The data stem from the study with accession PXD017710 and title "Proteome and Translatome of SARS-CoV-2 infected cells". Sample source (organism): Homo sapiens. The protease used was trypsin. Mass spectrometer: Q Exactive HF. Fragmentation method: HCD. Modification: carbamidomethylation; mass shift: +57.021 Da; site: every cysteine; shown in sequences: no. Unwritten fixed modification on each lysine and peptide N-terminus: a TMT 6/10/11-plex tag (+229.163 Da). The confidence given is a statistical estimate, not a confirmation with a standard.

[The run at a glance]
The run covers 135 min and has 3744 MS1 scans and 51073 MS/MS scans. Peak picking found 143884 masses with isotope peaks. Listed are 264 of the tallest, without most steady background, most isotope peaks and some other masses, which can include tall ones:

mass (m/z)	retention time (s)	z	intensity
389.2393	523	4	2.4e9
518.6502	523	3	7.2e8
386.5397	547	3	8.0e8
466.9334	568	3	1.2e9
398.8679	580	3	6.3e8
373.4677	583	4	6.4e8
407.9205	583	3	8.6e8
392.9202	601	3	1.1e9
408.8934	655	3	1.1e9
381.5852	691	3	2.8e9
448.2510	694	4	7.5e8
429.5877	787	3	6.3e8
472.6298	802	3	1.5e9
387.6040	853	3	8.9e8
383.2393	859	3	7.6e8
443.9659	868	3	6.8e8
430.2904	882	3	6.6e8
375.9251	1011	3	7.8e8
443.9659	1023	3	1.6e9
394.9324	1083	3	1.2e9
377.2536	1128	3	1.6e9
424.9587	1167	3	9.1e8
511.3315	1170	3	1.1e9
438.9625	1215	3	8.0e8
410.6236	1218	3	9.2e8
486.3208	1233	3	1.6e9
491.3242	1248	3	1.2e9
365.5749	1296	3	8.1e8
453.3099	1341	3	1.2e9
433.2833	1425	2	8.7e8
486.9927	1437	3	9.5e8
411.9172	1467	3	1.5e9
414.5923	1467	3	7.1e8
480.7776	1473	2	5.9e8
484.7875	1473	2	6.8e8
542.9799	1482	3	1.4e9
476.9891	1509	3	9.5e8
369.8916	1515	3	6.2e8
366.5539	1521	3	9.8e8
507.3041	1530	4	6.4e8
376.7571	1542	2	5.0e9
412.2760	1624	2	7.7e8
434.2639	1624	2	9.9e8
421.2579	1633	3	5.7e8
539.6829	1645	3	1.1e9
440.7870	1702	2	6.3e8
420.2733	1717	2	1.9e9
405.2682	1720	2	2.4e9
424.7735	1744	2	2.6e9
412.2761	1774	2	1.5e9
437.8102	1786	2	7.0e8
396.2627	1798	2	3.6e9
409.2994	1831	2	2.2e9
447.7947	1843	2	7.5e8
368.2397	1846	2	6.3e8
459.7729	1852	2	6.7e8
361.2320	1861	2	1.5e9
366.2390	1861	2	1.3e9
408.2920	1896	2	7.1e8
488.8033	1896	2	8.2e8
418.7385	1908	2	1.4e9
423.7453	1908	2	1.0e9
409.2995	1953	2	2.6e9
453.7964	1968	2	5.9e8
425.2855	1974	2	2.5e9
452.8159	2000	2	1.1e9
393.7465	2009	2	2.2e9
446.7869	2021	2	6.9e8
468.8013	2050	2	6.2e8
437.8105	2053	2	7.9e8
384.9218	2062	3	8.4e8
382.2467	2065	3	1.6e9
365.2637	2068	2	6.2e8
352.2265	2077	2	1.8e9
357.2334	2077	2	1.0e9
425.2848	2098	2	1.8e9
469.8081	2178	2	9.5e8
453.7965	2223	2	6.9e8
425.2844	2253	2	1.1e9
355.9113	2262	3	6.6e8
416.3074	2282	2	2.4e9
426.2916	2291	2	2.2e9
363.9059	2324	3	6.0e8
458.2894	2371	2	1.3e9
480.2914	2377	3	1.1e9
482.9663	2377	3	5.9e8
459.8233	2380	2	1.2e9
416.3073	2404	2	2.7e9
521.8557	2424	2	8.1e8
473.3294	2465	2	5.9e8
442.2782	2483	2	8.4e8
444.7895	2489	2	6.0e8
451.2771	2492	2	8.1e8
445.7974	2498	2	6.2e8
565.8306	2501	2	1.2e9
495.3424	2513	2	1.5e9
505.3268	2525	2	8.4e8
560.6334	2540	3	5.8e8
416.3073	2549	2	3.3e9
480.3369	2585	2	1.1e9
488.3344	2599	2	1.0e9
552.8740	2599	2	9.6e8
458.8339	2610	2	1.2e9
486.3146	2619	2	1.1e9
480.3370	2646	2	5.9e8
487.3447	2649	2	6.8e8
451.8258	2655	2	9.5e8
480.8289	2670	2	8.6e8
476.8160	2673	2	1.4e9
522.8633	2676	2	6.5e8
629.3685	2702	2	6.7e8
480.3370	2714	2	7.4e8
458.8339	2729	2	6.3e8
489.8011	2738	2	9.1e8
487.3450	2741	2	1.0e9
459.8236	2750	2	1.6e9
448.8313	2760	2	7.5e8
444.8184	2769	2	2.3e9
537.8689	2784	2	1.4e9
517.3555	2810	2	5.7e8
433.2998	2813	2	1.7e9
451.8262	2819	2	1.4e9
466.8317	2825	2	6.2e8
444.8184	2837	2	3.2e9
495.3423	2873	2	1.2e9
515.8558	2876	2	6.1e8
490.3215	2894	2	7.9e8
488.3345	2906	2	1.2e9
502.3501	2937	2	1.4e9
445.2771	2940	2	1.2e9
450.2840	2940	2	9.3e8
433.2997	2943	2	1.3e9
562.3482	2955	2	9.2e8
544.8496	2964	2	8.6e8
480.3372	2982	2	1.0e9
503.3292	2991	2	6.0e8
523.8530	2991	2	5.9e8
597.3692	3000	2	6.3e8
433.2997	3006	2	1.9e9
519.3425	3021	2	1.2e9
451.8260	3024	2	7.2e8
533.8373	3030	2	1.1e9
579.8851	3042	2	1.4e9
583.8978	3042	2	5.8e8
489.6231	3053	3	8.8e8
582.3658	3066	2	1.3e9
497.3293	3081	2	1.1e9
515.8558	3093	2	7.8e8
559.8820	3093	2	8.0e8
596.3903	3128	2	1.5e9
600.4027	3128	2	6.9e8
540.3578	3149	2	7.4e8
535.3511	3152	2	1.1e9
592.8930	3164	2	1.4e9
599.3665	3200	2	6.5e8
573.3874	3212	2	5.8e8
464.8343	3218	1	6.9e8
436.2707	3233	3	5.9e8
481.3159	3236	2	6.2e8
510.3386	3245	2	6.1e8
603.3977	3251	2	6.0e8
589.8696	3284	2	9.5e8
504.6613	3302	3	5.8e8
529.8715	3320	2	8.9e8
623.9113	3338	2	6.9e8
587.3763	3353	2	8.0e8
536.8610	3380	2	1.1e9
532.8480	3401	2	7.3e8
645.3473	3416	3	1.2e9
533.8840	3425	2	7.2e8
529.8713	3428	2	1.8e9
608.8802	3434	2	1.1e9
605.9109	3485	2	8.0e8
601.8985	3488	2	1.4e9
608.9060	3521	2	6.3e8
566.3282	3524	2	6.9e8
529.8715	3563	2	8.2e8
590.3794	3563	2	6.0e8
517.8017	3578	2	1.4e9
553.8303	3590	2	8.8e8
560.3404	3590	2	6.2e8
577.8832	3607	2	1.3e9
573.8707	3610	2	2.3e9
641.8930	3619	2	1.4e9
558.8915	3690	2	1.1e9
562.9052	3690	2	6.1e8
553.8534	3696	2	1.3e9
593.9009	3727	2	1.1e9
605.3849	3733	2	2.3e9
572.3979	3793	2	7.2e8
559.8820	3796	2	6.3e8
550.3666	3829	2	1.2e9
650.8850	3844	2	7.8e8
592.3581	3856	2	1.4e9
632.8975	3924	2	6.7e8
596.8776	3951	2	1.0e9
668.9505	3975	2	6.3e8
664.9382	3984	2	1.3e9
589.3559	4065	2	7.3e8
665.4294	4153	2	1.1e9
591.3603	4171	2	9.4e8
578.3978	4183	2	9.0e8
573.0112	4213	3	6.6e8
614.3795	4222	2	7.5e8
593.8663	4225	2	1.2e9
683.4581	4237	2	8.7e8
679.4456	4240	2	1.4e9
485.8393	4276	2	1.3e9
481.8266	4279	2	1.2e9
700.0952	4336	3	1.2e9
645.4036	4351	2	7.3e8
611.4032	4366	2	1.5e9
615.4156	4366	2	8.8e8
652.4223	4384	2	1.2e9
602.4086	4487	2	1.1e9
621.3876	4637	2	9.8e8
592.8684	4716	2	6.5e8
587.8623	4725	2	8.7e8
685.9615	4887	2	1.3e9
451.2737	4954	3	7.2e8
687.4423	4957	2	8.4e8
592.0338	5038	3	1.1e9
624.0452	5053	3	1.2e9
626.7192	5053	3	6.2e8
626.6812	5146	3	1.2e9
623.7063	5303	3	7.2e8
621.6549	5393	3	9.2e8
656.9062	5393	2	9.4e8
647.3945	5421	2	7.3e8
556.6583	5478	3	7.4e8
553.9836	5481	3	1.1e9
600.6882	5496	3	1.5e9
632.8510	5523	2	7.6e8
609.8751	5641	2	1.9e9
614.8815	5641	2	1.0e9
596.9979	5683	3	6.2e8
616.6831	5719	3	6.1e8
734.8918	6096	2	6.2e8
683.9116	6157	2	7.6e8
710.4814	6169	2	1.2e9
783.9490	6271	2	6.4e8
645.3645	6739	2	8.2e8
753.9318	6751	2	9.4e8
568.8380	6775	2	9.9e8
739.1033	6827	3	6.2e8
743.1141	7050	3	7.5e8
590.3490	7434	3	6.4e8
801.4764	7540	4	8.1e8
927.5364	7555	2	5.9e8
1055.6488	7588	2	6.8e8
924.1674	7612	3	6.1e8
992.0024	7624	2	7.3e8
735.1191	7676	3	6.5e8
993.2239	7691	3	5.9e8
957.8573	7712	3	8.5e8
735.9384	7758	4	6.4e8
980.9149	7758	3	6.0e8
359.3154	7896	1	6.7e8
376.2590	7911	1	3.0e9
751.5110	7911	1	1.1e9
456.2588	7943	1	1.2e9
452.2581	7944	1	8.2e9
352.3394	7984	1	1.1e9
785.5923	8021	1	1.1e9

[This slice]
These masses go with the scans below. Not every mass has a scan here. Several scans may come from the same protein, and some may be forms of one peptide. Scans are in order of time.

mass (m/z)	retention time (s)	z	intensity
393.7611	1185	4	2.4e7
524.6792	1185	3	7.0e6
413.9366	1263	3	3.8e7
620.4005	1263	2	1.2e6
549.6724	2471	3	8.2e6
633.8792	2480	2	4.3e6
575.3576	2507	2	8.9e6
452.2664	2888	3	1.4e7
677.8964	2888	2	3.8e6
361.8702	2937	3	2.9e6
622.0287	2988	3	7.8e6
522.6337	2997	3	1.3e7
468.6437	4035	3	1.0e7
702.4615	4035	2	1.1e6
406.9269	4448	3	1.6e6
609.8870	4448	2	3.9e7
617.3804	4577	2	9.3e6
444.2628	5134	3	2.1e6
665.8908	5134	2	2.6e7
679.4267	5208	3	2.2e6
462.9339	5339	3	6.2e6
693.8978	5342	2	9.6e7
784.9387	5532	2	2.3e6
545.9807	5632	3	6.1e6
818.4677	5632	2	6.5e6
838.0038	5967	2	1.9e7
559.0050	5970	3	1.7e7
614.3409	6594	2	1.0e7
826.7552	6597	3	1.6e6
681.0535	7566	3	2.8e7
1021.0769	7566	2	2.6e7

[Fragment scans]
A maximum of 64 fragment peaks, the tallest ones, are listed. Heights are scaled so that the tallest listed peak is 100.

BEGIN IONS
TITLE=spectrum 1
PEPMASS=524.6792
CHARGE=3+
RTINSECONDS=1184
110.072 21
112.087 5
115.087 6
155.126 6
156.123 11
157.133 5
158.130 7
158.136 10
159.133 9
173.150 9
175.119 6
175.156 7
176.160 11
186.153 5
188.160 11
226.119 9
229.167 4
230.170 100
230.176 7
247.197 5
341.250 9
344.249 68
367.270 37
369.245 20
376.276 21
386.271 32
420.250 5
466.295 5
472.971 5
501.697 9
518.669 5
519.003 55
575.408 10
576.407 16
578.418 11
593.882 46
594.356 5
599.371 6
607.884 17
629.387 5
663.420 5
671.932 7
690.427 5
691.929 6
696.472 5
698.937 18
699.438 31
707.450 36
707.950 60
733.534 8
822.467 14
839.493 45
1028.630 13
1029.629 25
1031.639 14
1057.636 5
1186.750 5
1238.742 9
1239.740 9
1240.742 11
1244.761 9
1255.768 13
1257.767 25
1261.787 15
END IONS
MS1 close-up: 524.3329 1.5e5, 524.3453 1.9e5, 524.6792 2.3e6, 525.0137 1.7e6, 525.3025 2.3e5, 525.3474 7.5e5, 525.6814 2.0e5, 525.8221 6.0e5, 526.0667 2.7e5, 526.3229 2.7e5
Call: RPQIDKK
Conf.: 0.90
Protein: Thioredoxin-related transmembrane protein 2 (TMX2, Q9Y320)
Identified fragments:
imm(R-NH3)	112.087
whole tag	230.170
y2^2+	367.270
y1	376.276
b1	386.271
b5^2+	420.250
b2-NH3	466.295
precursor-NH3^3+	519.003
y6^2+	593.882
b3-NH3	594.356
y2	733.534
b5-NH3	822.467
b5	839.493
y6	1186.750

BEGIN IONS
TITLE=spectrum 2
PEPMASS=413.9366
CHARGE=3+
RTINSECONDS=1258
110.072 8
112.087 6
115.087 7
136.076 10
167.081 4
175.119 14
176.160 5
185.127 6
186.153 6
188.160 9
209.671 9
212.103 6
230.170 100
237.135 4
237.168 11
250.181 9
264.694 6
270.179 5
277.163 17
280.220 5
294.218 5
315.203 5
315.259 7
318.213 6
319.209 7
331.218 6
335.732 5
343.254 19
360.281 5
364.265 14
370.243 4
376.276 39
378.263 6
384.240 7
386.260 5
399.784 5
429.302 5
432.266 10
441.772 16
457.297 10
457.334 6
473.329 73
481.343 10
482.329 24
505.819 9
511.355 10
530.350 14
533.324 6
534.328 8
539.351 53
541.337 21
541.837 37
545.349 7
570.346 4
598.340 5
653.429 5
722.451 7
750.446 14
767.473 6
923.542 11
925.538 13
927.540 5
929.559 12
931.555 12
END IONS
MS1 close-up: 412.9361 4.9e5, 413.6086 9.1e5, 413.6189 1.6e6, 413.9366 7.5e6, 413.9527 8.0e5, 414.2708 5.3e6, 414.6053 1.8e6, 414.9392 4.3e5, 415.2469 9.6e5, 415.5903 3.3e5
Call: LRGPNPK
Conf.: 0.99
Protein: Nucleolar transcription factor 1 (UBTF, P17480)
Identified fragments:
imm(R-NH3)	112.087
whole tag	230.170
y2^2+	237.168
b2^2+	250.181
b3-NH3^2+	270.179
a1	315.259
b4-H2O^2+	318.213
b1	343.254
y1	376.276
b5^2+	384.240
y2	473.329
b2-H2O	481.343
b2-NH3	482.329
b3-NH3	539.351
y3-NH3	570.346
b4	653.429
b5-NH3	750.446
b5	767.473

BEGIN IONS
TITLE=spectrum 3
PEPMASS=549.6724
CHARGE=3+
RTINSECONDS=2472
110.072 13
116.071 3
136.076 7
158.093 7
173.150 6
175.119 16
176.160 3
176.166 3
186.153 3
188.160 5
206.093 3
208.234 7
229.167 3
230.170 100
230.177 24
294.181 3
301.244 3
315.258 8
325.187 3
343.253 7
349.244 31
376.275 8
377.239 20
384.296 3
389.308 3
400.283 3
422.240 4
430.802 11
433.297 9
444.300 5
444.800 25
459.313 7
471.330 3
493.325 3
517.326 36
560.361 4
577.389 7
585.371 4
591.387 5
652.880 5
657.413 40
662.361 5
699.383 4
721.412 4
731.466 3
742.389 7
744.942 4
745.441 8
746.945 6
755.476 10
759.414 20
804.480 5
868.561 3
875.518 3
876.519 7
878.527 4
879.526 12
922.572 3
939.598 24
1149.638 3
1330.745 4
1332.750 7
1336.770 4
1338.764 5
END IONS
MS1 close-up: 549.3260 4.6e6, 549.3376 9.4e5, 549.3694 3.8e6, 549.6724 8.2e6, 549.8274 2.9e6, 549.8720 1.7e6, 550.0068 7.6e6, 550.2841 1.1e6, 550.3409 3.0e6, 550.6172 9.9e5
Call: ITSKPPVQYR
Conf.: 0.99
Protein: Phospholipase ABHD3 (ABHD3, Q8WU67)
Identified fragments:
imm(Y)	136.076
y1-NH3	158.093
y1	175.119
whole tag	230.170
a1	315.258
b1	343.253
b2	444.300
b4^2+	444.800
b5^2+	493.325
b7^2+	591.387
y9^2+	652.880
y5	662.361
y6-NH3	742.389
y6	759.414

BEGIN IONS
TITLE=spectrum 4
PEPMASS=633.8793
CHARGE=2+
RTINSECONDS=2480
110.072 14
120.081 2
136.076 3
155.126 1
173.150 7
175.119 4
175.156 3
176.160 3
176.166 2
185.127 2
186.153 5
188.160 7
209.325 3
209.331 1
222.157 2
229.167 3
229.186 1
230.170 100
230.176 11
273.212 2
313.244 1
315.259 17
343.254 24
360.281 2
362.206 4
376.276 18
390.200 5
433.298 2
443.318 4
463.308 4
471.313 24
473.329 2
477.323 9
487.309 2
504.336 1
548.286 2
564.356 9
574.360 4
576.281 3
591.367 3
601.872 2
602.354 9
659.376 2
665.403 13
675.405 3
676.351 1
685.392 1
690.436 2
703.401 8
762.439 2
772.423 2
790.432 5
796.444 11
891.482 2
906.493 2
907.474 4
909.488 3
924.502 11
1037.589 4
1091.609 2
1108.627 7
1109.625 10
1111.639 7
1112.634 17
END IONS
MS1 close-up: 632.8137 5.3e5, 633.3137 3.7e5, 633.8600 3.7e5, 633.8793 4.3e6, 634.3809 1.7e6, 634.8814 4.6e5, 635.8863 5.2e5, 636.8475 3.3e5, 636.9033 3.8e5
Call: LQMTSTK
Conf.: 0.99
Protein: Ankyrin repeat domain-containing protein 54 (ANKRD54, Q6NXT1)
Identified fragments:
whole tag	230.170
a1	315.259
b1	343.254
y1	376.276
a2	443.318
b2	471.313
y2	477.323
y3	564.356
a3	574.360
b3	602.354
y4	665.403
a4	675.405
b4-H2O	685.392
b4	703.401
a5	762.439
b5-H2O	772.423
b5	790.432
y5	796.444
b6	891.482
y6-H2O	906.493
y6-NH3	907.474
y6	924.502

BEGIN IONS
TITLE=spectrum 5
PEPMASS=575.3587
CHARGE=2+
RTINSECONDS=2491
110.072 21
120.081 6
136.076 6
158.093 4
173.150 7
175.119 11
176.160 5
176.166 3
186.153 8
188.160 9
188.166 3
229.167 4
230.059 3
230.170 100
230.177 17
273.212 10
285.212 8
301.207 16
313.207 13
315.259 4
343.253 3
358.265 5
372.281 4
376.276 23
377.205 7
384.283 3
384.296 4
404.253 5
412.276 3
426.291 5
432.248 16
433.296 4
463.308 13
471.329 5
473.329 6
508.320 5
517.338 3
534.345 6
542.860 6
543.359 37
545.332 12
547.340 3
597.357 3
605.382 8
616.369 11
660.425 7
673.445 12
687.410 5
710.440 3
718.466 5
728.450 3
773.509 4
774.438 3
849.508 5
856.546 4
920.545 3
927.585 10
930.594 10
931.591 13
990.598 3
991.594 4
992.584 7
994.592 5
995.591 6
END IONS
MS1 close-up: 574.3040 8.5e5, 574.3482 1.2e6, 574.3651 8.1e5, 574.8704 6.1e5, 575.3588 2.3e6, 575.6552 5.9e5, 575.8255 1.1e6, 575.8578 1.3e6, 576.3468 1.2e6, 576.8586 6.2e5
Call: AMLAASK
Conf.: 0.99
Protein: Splicing factor, suppressor of white-apricot homolog (SFSWAP, Q12872)
Identified fragments:
whole tag	230.170
a1	273.212
b1	301.207
y1-H2O	358.265
y1	376.276
a2	404.253
b2	432.248
y2	463.308
a3	517.338
y3	534.345
b3	545.332
y4	605.382
b4	616.369
b5	687.410
y5	718.466
b6	774.438
y6	849.508

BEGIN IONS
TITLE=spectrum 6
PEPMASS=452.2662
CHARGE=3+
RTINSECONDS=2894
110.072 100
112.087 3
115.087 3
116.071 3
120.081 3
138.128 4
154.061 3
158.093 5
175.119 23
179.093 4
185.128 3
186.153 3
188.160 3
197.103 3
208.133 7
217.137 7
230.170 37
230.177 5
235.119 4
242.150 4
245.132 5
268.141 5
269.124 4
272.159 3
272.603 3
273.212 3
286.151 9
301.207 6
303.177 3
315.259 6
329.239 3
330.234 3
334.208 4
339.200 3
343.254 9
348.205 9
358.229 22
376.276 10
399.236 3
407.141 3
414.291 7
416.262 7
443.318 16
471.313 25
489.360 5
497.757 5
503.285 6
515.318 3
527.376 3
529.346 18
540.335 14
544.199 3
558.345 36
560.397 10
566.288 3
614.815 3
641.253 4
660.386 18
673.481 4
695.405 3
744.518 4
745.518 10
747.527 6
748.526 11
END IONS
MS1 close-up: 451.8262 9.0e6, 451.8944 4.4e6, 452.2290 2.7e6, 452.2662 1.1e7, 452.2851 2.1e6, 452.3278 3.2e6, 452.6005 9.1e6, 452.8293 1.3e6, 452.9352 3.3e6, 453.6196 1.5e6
Call: AGLSHMLIQR
Conf.: 0.99
Protein: Alpha-mannosidase 2 (MAN2A1, Q16706)
Identified fragments:
imm(H)	110.072
imm(R-NH3)	112.087
y1-NH3	158.093
y1	175.119
ML-CO internal	217.137
whole tag	230.170
IQ internal	242.150
ML internal	245.132
a1	273.212
y2-NH3	286.151
b1	301.207
y2	303.177
a2	330.234
b5-H2O^2+	339.200
b5^2+	348.205
b2	358.229
y3-NH3	399.236
y3	416.262
a3	443.318
b3	471.313
y4	529.346
b4-H2O	540.335
b4	558.345
y5	660.386
b5	695.405

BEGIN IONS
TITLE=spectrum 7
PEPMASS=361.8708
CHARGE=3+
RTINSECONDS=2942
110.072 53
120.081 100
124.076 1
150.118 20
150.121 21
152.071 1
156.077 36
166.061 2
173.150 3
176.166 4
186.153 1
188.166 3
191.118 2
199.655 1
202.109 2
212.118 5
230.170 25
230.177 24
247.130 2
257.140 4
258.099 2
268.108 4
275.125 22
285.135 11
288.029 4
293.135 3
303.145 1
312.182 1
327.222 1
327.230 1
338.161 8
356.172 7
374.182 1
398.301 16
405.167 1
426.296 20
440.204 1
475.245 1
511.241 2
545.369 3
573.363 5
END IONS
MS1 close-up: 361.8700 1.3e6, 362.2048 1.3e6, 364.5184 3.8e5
Call: unassigned

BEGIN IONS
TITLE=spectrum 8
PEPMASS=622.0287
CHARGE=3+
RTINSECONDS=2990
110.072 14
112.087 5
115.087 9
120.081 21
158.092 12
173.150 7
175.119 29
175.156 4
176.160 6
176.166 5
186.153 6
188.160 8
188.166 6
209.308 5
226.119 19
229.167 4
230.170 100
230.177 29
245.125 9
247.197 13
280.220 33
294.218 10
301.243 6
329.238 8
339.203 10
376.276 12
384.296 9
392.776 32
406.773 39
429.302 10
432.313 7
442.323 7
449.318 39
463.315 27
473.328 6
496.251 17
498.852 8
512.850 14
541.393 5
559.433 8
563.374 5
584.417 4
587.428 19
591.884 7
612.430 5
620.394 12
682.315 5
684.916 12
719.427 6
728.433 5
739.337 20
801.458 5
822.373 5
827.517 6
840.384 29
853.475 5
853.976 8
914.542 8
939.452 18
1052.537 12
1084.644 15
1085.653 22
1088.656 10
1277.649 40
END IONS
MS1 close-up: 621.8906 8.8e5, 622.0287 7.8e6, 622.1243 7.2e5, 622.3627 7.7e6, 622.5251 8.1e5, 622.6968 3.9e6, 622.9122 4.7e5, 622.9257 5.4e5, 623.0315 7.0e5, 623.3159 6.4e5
Call: KPQLVTGGESFSR
Conf.: 0.99
Protein: Phospholipase ABHD3 (ABHD3, Q8WU67)
Identified fragments:
imm(R-NH3)	112.087
imm(F)	120.081
y1-NH3	158.092
y1	175.119
PQ internal	226.119
whole tag	230.170
y2-NH3	245.125
b1^2+	294.218
PQL internal	339.203
b3^2+	406.773
b4^2+	463.315
y4	496.251
b5^2+	512.850
a1	559.433
b6^2+	563.374
b1	587.428
b7^2+	591.884
b8^2+	620.394
y6	682.315
b9^2+	684.916
b10-H2O^2+	719.427
b10^2+	728.433
y7	739.337
y8-H2O	822.373
y8	840.384
y9	939.452
y10	1052.537
y12	1277.649

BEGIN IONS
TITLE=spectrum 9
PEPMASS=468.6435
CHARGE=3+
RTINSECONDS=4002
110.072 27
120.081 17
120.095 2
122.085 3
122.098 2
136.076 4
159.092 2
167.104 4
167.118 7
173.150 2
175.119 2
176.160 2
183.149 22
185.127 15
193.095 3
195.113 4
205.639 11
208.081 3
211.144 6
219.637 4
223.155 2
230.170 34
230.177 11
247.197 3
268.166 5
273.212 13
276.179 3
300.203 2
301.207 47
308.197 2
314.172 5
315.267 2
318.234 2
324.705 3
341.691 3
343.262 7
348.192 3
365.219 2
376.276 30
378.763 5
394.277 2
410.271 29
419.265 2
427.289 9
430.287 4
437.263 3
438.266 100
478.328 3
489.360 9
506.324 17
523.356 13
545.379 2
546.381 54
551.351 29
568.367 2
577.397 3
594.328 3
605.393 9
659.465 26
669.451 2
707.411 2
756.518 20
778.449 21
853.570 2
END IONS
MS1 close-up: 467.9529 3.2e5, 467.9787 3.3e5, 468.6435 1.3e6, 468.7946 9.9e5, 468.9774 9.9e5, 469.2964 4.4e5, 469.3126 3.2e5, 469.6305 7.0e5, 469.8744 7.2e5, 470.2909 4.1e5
Call: AHIPPLGLK
Conf.: 0.99
Protein: Alpha-mannosidase 2 (MAN2A1, Q16706)
Identified fragments:
imm(H)	110.072
PP-CO internal	167.118
IP-CO internal	183.149
PP internal	195.113
IP internal	211.144
b2^2+	219.637
whole tag	230.170
PLG internal	268.166
a1	273.212
b3^2+	276.179
b1	301.207
IPP internal	308.197
b4^2+	324.705
PPLG internal	365.219
y1	376.276
y5^2+	378.763
a2	410.271
y6^2+	427.289
b2	438.266
y2	489.360
a3	523.356
y3	546.381
b3	551.351
y4	659.465
y5	756.518
y6	853.570

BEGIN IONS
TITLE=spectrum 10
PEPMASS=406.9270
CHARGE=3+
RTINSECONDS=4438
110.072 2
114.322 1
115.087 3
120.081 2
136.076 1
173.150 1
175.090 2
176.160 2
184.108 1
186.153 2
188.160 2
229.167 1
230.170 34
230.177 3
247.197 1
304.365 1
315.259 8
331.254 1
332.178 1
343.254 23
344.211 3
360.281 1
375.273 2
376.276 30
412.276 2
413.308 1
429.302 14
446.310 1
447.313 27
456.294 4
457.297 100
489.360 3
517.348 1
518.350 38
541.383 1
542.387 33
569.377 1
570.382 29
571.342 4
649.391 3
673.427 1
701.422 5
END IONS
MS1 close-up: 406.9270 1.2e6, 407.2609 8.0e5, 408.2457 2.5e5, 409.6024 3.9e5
Call: LNIMAAK
Conf.: 0.99
Protein: Catenin alpha-1 (CTNNA1, P35221)
Identified fragments:
whole tag	230.170
a1	315.259
b1	343.254
y1	376.276
a2	429.302
y2	447.313
b2	457.297
y3	518.350
a3	542.387
b3	570.382
y4	649.391
a4	673.427
b4	701.422

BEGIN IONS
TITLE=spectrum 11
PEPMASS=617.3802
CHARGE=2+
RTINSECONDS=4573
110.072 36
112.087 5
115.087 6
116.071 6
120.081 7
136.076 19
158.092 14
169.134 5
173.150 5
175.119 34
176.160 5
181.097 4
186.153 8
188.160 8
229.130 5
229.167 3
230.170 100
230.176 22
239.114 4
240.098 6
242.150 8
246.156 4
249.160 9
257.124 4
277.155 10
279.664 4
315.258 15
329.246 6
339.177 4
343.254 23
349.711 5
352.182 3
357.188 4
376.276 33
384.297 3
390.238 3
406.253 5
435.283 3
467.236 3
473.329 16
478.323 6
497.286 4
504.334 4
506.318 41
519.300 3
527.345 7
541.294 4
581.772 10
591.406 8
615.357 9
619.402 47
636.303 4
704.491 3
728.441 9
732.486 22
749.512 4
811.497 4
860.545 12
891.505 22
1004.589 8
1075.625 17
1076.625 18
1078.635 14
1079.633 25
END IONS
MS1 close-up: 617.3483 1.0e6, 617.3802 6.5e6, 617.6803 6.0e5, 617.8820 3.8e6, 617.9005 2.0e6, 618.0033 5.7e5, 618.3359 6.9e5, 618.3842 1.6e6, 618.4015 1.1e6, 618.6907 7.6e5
Call: LYILQQAR
Conf.: 0.99
Protein: Utrophin (UTRN, P46939)
Identified fragments:
imm(R-NH3)	112.087
imm(Y)	136.076
y1-NH3	158.092
y1	175.119
y2-NH3	229.130
whole tag	230.170
y2	246.156
a1	315.258
b1	343.254
y3-NH3	357.188
YIL internal	390.238
a2	478.323
b2	506.318
a3	591.406
y5	615.357
b3	619.402
a4	704.491
y6	728.441
b4	732.486
b5	860.545
y7	891.505

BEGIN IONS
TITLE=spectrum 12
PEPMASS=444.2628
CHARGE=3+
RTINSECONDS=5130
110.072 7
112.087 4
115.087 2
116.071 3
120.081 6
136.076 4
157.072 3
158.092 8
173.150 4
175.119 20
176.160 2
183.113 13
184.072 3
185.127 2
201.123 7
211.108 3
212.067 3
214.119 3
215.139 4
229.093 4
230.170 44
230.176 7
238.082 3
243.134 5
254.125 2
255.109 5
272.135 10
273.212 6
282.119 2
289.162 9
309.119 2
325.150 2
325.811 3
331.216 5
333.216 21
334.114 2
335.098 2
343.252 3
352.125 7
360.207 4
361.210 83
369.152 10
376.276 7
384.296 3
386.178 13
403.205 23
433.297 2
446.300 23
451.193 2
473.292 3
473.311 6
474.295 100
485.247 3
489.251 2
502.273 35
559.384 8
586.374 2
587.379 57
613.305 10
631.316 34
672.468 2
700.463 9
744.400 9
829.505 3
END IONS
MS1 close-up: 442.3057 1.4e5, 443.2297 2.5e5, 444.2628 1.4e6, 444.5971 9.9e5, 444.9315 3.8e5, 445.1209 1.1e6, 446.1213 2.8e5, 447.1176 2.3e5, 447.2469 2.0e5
Call: MILLEVNNR
Conf.: 0.99
Protein: Actin-related protein 2/3 complex subunit 2 (ARPC2, O15144)
Identified fragments:
imm(R-NH3)	112.087
y1-NH3	158.092
y1	175.119
VN internal	214.119
LE-CO internal	215.139
NN internal	229.093
whole tag	230.170
LE internal	243.134
y2-NH3	272.135
y2	289.162
a1	333.216
b1	361.210
y3-NH3	386.178
y3	403.205
a2	446.300
b2	474.295
y4-NH3	485.247
y4	502.273
a3	559.384
b3	587.379
y5-H2O	613.305
y5	631.316
a4	672.468
b4	700.463
y6	744.400
b5	829.505

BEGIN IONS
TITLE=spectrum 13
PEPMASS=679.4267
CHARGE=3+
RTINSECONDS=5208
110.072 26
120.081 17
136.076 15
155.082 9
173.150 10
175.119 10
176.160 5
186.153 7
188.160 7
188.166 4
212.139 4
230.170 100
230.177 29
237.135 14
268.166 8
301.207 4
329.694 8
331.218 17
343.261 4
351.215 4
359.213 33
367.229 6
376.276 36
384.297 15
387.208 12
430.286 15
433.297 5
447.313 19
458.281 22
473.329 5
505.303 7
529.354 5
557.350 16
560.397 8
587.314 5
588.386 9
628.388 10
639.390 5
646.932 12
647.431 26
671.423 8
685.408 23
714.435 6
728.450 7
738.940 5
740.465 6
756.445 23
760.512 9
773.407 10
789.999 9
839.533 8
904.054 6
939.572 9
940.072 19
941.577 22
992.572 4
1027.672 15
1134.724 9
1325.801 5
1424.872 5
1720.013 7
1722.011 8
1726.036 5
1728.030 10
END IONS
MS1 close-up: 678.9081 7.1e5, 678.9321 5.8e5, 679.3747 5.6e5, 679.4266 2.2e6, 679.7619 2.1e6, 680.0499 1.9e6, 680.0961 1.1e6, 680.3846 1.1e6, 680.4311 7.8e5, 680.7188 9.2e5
Call: EVVAGAPRPGLLSLAK
Conf.: 0.99
Protein: Protein Wiz (WIZ, O95785)
Identified fragments:
whole tag	230.170
PGL internal	268.166
a1	331.218
PRP internal	351.215
b1	359.213
y1	376.276
a2	430.286
y2	447.313
b2	458.281
b8^2+	505.303
a3	529.354
b3	557.350
y3	560.397
b4	628.388
y4	647.431
b5	685.408
a6	728.450
b13^2+	738.940
y13^2+	740.465
b6	756.445
y5	760.512
y14^2+	789.999
y15^2+	839.533
b8-NH3	992.572
y8	1027.672

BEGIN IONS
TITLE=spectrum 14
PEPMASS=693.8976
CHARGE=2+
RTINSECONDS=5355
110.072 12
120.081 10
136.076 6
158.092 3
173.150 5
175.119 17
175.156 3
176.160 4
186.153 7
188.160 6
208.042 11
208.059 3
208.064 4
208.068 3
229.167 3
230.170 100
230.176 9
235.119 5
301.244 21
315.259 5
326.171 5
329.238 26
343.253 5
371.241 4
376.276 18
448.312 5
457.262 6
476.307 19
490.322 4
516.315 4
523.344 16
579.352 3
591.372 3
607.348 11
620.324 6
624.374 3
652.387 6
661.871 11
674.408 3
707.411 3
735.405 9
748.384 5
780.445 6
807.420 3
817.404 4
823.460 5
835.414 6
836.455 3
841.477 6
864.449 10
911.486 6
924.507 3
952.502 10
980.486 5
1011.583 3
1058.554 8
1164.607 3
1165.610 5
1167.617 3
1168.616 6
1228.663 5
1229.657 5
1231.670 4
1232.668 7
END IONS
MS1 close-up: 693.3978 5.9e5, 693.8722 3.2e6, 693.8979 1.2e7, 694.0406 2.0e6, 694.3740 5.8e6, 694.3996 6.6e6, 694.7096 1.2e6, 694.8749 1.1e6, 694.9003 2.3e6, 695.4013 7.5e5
Call: VFMQEFK
Conf.: 0.99
Protein: Actin-related protein 2/3 complex subunit 2 (ARPC2, O15144)
Identified fragments:
imm(F)	120.081
whole tag	230.170
a1	301.244
b1	329.238
y1	376.276
a2	448.312
b2	476.307
y2	523.344
a3	579.352
b3	607.348
y3	652.387
a4	707.411
b4	735.405
y4	780.445
a5	836.455
b5	864.449
y5	911.486
y6	1058.554

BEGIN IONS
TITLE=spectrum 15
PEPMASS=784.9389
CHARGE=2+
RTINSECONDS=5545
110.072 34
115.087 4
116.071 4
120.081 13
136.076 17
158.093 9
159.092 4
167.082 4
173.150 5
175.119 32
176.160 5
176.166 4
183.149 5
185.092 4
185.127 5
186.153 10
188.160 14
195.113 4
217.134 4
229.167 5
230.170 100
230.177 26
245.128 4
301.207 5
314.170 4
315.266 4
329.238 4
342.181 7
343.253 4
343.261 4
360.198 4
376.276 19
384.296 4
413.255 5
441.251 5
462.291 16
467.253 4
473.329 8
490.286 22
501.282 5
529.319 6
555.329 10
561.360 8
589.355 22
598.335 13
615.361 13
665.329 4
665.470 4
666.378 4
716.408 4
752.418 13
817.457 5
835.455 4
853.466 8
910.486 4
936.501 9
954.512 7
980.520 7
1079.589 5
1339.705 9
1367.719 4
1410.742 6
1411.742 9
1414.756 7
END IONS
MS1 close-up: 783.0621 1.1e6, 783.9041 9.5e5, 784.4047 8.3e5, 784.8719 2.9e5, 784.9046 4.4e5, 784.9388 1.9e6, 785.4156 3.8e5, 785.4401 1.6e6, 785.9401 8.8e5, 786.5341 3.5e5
Call: PYVYTTPPFVR
Conf.: 0.99
Protein: Alpha-mannosidase 2 (MAN2A1, Q16706)
Identified fragments:
imm(F)	120.081
imm(Y)	136.076
y1-NH3	158.093
y1	175.119
whole tag	230.170
PPF internal	342.181
PPFV internal	441.251
a2	462.291
b2	490.286
y4-NH3	501.282
a3	561.360
b3	589.355
y5-NH3	598.335
y5	615.361
y6	716.408
b4	752.418
y7	817.457
b5-H2O	835.455
b5	853.466
b6-H2O	936.501
b6	954.512
y8	980.520
y9	1079.589

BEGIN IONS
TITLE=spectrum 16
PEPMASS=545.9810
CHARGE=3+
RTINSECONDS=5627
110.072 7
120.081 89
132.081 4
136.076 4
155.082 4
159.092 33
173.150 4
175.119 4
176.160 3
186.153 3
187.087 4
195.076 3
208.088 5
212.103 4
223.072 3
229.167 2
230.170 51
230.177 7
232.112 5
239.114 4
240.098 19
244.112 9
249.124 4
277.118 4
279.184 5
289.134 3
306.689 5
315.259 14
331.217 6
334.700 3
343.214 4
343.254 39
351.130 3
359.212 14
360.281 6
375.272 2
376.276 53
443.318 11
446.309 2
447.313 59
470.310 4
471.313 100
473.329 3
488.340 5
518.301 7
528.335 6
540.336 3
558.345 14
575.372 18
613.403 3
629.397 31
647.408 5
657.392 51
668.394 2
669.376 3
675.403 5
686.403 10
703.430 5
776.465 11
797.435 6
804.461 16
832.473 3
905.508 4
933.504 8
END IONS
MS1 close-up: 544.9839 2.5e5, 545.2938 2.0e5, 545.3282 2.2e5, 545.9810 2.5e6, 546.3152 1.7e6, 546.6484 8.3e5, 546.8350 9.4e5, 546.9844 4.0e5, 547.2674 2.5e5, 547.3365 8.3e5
Call: LQWFEQQAK
Conf.: 0.99
Protein: Cytoplasmic 60S subunit biogenesis factor ZNF622 (ZNF622, Q969S3)
Identified fragments:
imm(F)	120.081
imm(W)	159.092
whole tag	230.170
FE-CO internal	249.124
FE internal	277.118
a1	315.259
b1	343.254
y1	376.276
a2	443.318
y2	447.313
b2	471.313
y3-NH3	558.345
y3	575.372
a3	629.397
b3	657.392
y4-NH3	686.403
y4	703.430
a4	776.465
b4	804.461
y5	832.473
a5	905.508
b5	933.504

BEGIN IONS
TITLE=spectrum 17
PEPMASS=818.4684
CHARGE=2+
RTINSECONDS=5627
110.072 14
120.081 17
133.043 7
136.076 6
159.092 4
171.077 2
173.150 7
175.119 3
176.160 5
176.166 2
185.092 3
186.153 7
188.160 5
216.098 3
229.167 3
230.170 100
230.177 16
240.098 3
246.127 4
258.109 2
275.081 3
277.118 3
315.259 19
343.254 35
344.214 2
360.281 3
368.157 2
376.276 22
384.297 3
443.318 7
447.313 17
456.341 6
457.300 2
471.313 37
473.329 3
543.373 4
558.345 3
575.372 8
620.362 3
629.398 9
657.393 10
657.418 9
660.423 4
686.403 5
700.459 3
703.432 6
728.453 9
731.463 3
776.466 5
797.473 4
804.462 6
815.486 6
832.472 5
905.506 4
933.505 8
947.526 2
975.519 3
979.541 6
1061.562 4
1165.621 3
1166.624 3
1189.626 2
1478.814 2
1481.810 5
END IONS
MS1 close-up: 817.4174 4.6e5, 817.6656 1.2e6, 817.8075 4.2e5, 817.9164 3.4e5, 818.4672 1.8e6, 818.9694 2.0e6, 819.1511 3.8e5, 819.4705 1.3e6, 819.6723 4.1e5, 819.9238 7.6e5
The same neutral mass as scan 16, in a different charge state and at about the same time. The peaks in common include that scan's b3, b4, b5, y1, y2, y3, y4 and y5.
Call: LQWFEQQAK
Conf.: 0.99
Protein: Cytoplasmic 60S subunit biogenesis factor ZNF622 (ZNF622, Q969S3)
Identified fragments:
imm(F)	120.081
imm(W)	159.092
whole tag	230.170
EQ-H2O internal	240.098
EQ internal	258.109
FE internal	277.118
a1	315.259
b1	343.254
y1	376.276
a2	443.318
y2	447.313
b2	471.313
y3-NH3	558.345
y3	575.372
a3	629.398
b3	657.393
y4-NH3	686.403
y4	703.432
a4	776.466
b4	804.462
y5	832.472
a5	905.506
b5	933.505
y6	979.541
b6	1061.562
y7	1165.621
y7 isotope	1166.624
b7	1189.626

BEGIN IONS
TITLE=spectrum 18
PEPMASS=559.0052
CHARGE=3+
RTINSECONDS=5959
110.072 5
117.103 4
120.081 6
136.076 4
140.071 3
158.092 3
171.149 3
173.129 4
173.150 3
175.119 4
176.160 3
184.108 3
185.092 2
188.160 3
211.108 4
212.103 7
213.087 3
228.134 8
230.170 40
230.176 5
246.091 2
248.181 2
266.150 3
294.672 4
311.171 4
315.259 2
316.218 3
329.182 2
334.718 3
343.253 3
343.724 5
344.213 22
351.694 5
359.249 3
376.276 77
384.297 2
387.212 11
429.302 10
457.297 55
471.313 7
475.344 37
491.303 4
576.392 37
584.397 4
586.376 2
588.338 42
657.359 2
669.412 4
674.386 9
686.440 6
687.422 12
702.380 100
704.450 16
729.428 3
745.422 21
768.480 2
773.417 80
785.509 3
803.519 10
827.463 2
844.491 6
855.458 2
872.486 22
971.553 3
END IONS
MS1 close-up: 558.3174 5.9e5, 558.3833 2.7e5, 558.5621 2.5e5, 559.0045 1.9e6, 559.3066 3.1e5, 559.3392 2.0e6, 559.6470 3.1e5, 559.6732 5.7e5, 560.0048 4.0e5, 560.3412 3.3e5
Call: NLMNAVVQTVK
Conf.: 0.99
Protein: Catenin alpha-1 (CTNNA1, P35221) (or a close relative)
Identified fragments:
VQ internal	228.134
whole tag	230.170
MN internal	246.091
VQT-H2O internal	311.171
a1	316.218
VQT internal	329.182
y4-H2O^2+	343.724
b1	344.213
y1-NH3	359.249
y1	376.276
a2	429.302
b2	457.297
y2	475.344
y3	576.392
b3	588.338
a4	674.386
y4-H2O	686.440
y4-NH3	687.422
b4	702.380
y4	704.450
a5	745.422
b5	773.417
y5-H2O	785.509
y5	803.519
a6	844.491
b6-NH3	855.458
b6	872.486
b7	971.553

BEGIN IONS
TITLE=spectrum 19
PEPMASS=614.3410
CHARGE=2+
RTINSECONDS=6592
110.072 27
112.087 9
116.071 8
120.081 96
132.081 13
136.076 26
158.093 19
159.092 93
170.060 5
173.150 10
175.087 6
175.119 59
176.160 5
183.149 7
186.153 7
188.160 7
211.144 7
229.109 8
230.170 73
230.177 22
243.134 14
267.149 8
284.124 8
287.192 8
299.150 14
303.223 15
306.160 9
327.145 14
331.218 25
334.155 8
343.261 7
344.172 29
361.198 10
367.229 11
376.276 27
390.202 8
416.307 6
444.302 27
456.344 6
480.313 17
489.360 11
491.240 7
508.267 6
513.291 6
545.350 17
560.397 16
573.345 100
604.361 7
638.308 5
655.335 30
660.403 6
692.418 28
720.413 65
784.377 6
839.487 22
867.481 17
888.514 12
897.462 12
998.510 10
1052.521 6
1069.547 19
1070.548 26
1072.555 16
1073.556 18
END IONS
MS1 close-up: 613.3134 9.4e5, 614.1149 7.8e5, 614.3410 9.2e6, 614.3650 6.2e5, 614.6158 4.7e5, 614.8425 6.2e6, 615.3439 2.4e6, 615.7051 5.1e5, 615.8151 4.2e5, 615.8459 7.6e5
Call: TLEFFWR
Conf.: 0.99
Protein: Alpha-mannosidase 2 (MAN2A1, Q16706)
Identified fragments:
imm(R-NH3)	112.087
imm(F)	120.081
y1-NH3	158.093
imm(W)	159.092
y1	175.119
whole tag	230.170
LE internal	243.134
a1	303.223
FW-CO internal	306.160
b1	331.218
FW internal	334.155
y2-NH3	344.172
y2	361.198
LEF internal	390.202
a2	416.307
b2	444.302
y3-NH3	491.240
y3	508.267
a3	545.350
b3	573.345
y4-NH3	638.308
y4	655.335
a4	692.418
b4	720.413
y5	784.377
a5	839.487
b5	867.481
y6	897.462

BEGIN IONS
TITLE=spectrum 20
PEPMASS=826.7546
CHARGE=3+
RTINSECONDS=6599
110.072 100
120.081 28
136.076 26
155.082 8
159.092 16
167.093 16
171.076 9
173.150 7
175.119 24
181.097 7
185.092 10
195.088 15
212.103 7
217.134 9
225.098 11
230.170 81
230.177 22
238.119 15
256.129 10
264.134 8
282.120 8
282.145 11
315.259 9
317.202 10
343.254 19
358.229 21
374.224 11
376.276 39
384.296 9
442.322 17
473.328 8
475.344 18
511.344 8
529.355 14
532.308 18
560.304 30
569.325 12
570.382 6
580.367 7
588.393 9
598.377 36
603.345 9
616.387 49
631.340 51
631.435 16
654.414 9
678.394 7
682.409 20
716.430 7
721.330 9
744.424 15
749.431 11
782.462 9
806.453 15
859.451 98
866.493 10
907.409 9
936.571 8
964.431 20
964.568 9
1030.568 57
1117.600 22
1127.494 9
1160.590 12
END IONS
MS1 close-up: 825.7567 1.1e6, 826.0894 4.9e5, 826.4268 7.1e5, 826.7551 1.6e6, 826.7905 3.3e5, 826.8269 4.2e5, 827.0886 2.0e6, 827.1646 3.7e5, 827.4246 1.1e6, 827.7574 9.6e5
Call: SGWAIDPFGHSPTM[Oxidation]AYLLNR
Conf.: 0.99
Protein: Alpha-mannosidase 2 (MAN2A1, Q16706)
Identified fragments:
imm(H)	110.072
imm(F)	120.081
imm(Y)	136.076
imm(W)	159.092
y1	175.119
whole tag	230.170
GHS internal	282.120
b1	317.202
b2	374.224
a3	532.308
b3	560.304
a4	603.345
b4	631.340
y5	678.394
a5	716.430
b5	744.424
y6	749.431
b6	859.451
y9-CH4SO	1030.568
y10-CH4SO	1117.600
b9	1160.590

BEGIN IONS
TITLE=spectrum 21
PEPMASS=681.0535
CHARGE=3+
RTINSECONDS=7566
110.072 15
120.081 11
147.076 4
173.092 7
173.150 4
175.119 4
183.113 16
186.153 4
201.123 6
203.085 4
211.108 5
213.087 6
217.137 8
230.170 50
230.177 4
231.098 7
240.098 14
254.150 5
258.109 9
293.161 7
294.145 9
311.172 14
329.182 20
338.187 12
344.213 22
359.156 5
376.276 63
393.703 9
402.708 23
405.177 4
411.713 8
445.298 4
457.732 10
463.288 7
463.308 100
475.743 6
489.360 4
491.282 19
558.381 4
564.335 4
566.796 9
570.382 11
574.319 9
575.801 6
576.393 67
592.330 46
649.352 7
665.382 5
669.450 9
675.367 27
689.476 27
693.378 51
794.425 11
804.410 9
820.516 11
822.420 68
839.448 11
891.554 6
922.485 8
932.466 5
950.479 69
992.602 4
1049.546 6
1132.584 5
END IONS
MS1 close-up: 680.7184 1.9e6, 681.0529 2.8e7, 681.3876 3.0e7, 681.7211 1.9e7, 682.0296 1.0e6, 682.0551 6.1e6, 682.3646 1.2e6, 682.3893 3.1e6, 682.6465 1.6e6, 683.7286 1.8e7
Call: NFTTEQVTAMLLSK
Conf.: 0.99
Protein: Heat shock 70 kDa protein 4 (HSPA4, P34932)
Identified fragments:
imm(F)	120.081
TA internal	173.092
VT-H2O internal	183.113
VT internal	201.123
AM internal	203.085
TE-H2O internal	213.087
whole tag	230.170
TE internal	231.098
EQ-H2O internal	240.098
EQ internal	258.109
QVT-H2O internal	311.172
QVT internal	329.182
b1	344.213
TEQ internal	359.156
y1	376.276
y2-H2O	445.298
a2	463.288
y2	463.308
b2	491.282
y3-H2O	558.381
a3	564.335
b3-H2O	574.319
y3	576.393
b3	592.330
a4	665.382
y4	689.476
b4	693.378
a5	794.425
b5-H2O	804.410
y5	820.516
b5	822.420
y6	891.554
a6	922.485
b6-H2O	932.466
b6	950.479
y7	992.602
b7	1049.546
b8-H2O	1132.584

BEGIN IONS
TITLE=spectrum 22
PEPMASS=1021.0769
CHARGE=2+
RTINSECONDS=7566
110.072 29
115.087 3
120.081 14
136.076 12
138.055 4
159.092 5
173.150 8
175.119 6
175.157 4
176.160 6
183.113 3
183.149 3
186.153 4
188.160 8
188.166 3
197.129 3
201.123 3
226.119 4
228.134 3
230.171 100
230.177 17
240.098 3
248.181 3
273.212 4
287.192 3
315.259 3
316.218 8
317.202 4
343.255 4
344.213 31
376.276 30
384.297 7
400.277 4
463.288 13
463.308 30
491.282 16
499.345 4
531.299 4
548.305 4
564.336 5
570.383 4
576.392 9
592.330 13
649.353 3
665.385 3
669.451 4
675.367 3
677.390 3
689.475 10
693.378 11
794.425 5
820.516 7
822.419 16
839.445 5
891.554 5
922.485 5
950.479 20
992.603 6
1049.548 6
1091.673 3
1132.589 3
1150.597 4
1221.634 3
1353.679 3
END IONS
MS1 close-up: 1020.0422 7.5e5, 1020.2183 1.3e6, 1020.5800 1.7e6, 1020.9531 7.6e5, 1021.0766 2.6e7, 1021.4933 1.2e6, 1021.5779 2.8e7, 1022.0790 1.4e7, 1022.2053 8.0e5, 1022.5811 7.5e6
Same neutral mass as scan 21, in a different charge state and at about the same time. Shared peaks include that scan's b7, y1, y2, y3, y4, y5, y6 and y7.
Call: NFTTEQVTAMLLSK
Conf.: 0.99
Protein: Heat shock 70 kDa protein 4 (HSPA4, P34932)
Identified fragments:
imm(F)	120.081
VT-H2O internal	183.113
VT internal	201.123
QV internal	228.134
whole tag	230.171
a1	316.218
b1	344.213
y1	376.276
a2	463.288
y2	463.308
b2	491.282
a3	564.336
y3	576.392
b3	592.330
a4	665.385
b4-H2O	675.367
y4	689.475
b4	693.378
a5	794.425
y5	820.516
b5	822.419
y6	891.554
a6	922.485
b6	950.479
y7	992.603
b7	1049.548
y8	1091.673
b8-H2O	1132.589
b8	1150.597
b9	1221.634

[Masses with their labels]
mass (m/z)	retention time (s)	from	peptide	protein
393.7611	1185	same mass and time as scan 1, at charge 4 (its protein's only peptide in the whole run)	RPQIDKK	TMX2 (rests on one peptide)
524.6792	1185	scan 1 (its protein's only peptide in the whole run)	RPQIDKK	TMX2 (rests on one peptide)
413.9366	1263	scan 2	LRGPNPK	UBTF
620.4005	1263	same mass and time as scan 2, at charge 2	LRGPNPK	UBTF
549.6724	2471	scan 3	ITSKPPVQYR	ABHD3
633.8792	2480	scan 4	LQMTSTK	ANKRD54
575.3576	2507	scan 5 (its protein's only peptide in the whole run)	AMLAASK	SFSWAP (rests on one peptide)
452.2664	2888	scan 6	AGLSHMLIQR	MAN2A1
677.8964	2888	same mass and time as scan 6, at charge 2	AGLSHMLIQR	MAN2A1
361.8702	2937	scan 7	no label	-
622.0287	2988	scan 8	KPQLVTGGESFSR	ABHD3
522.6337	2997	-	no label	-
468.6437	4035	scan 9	AHIPPLGLK	MAN2A1
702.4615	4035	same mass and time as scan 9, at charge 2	AHIPPLGLK	MAN2A1
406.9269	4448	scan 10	LNIMAAK	CTNNA1
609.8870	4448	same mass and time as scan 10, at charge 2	LNIMAAK	CTNNA1
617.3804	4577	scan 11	LYILQQAR	UTRN
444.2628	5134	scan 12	MILLEVNNR	ARPC2
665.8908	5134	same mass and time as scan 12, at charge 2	MILLEVNNR	ARPC2
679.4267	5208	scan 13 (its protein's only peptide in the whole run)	EVVAGAPRPGLLSLAK	WIZ (rests on one peptide)
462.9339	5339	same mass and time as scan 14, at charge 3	VFMQEFK	ARPC2
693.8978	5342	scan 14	VFMQEFK	ARPC2
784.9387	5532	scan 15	PYVYTTPPFVR	MAN2A1
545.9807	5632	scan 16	LQWFEQQAK	ZNF622
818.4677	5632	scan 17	LQWFEQQAK	ZNF622
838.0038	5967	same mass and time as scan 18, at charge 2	NLMNAVVQTVK	CTNNA1 (or a close relative)
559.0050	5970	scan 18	NLMNAVVQTVK	CTNNA1 (or a close relative)
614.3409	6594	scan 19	TLEFFWR	MAN2A1
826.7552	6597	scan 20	SGWAIDPFGHSPTM[Oxidation]AYLLNR	MAN2A1
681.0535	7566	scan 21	NFTTEQVTAMLLSK	HSPA4
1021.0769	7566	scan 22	NFTTEQVTAMLLSK	HSPA4

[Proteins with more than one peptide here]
- Scans 3 and 8: 2 peptides of Phospholipase ABHD3 (ABHD3, Q8WU67). These scans cover residues 55-67 and 99-108 of its 409 residues.
- Scans 6, 9, 15, 19 and 20: 5 peptides of Alpha-mannosidase 2 (MAN2A1, Q16706). These scans cover residues 284-313, 327-333, 708-716 and 818-828 of its 1144 residues.
- Scans 10 and 18: 2 peptides of Catenin alpha-1 (CTNNA1, P35221). These scans cover residues 187-193 and 824-834 of its 906 residues. 1 of the peptides could also come from a close relative.
- Scans 12 and 14: 2 peptides of Actin-related protein 2/3 complex subunit 2 (ARPC2, O15144). These scans cover residues 1-9 and 180-186 of its 300 residues.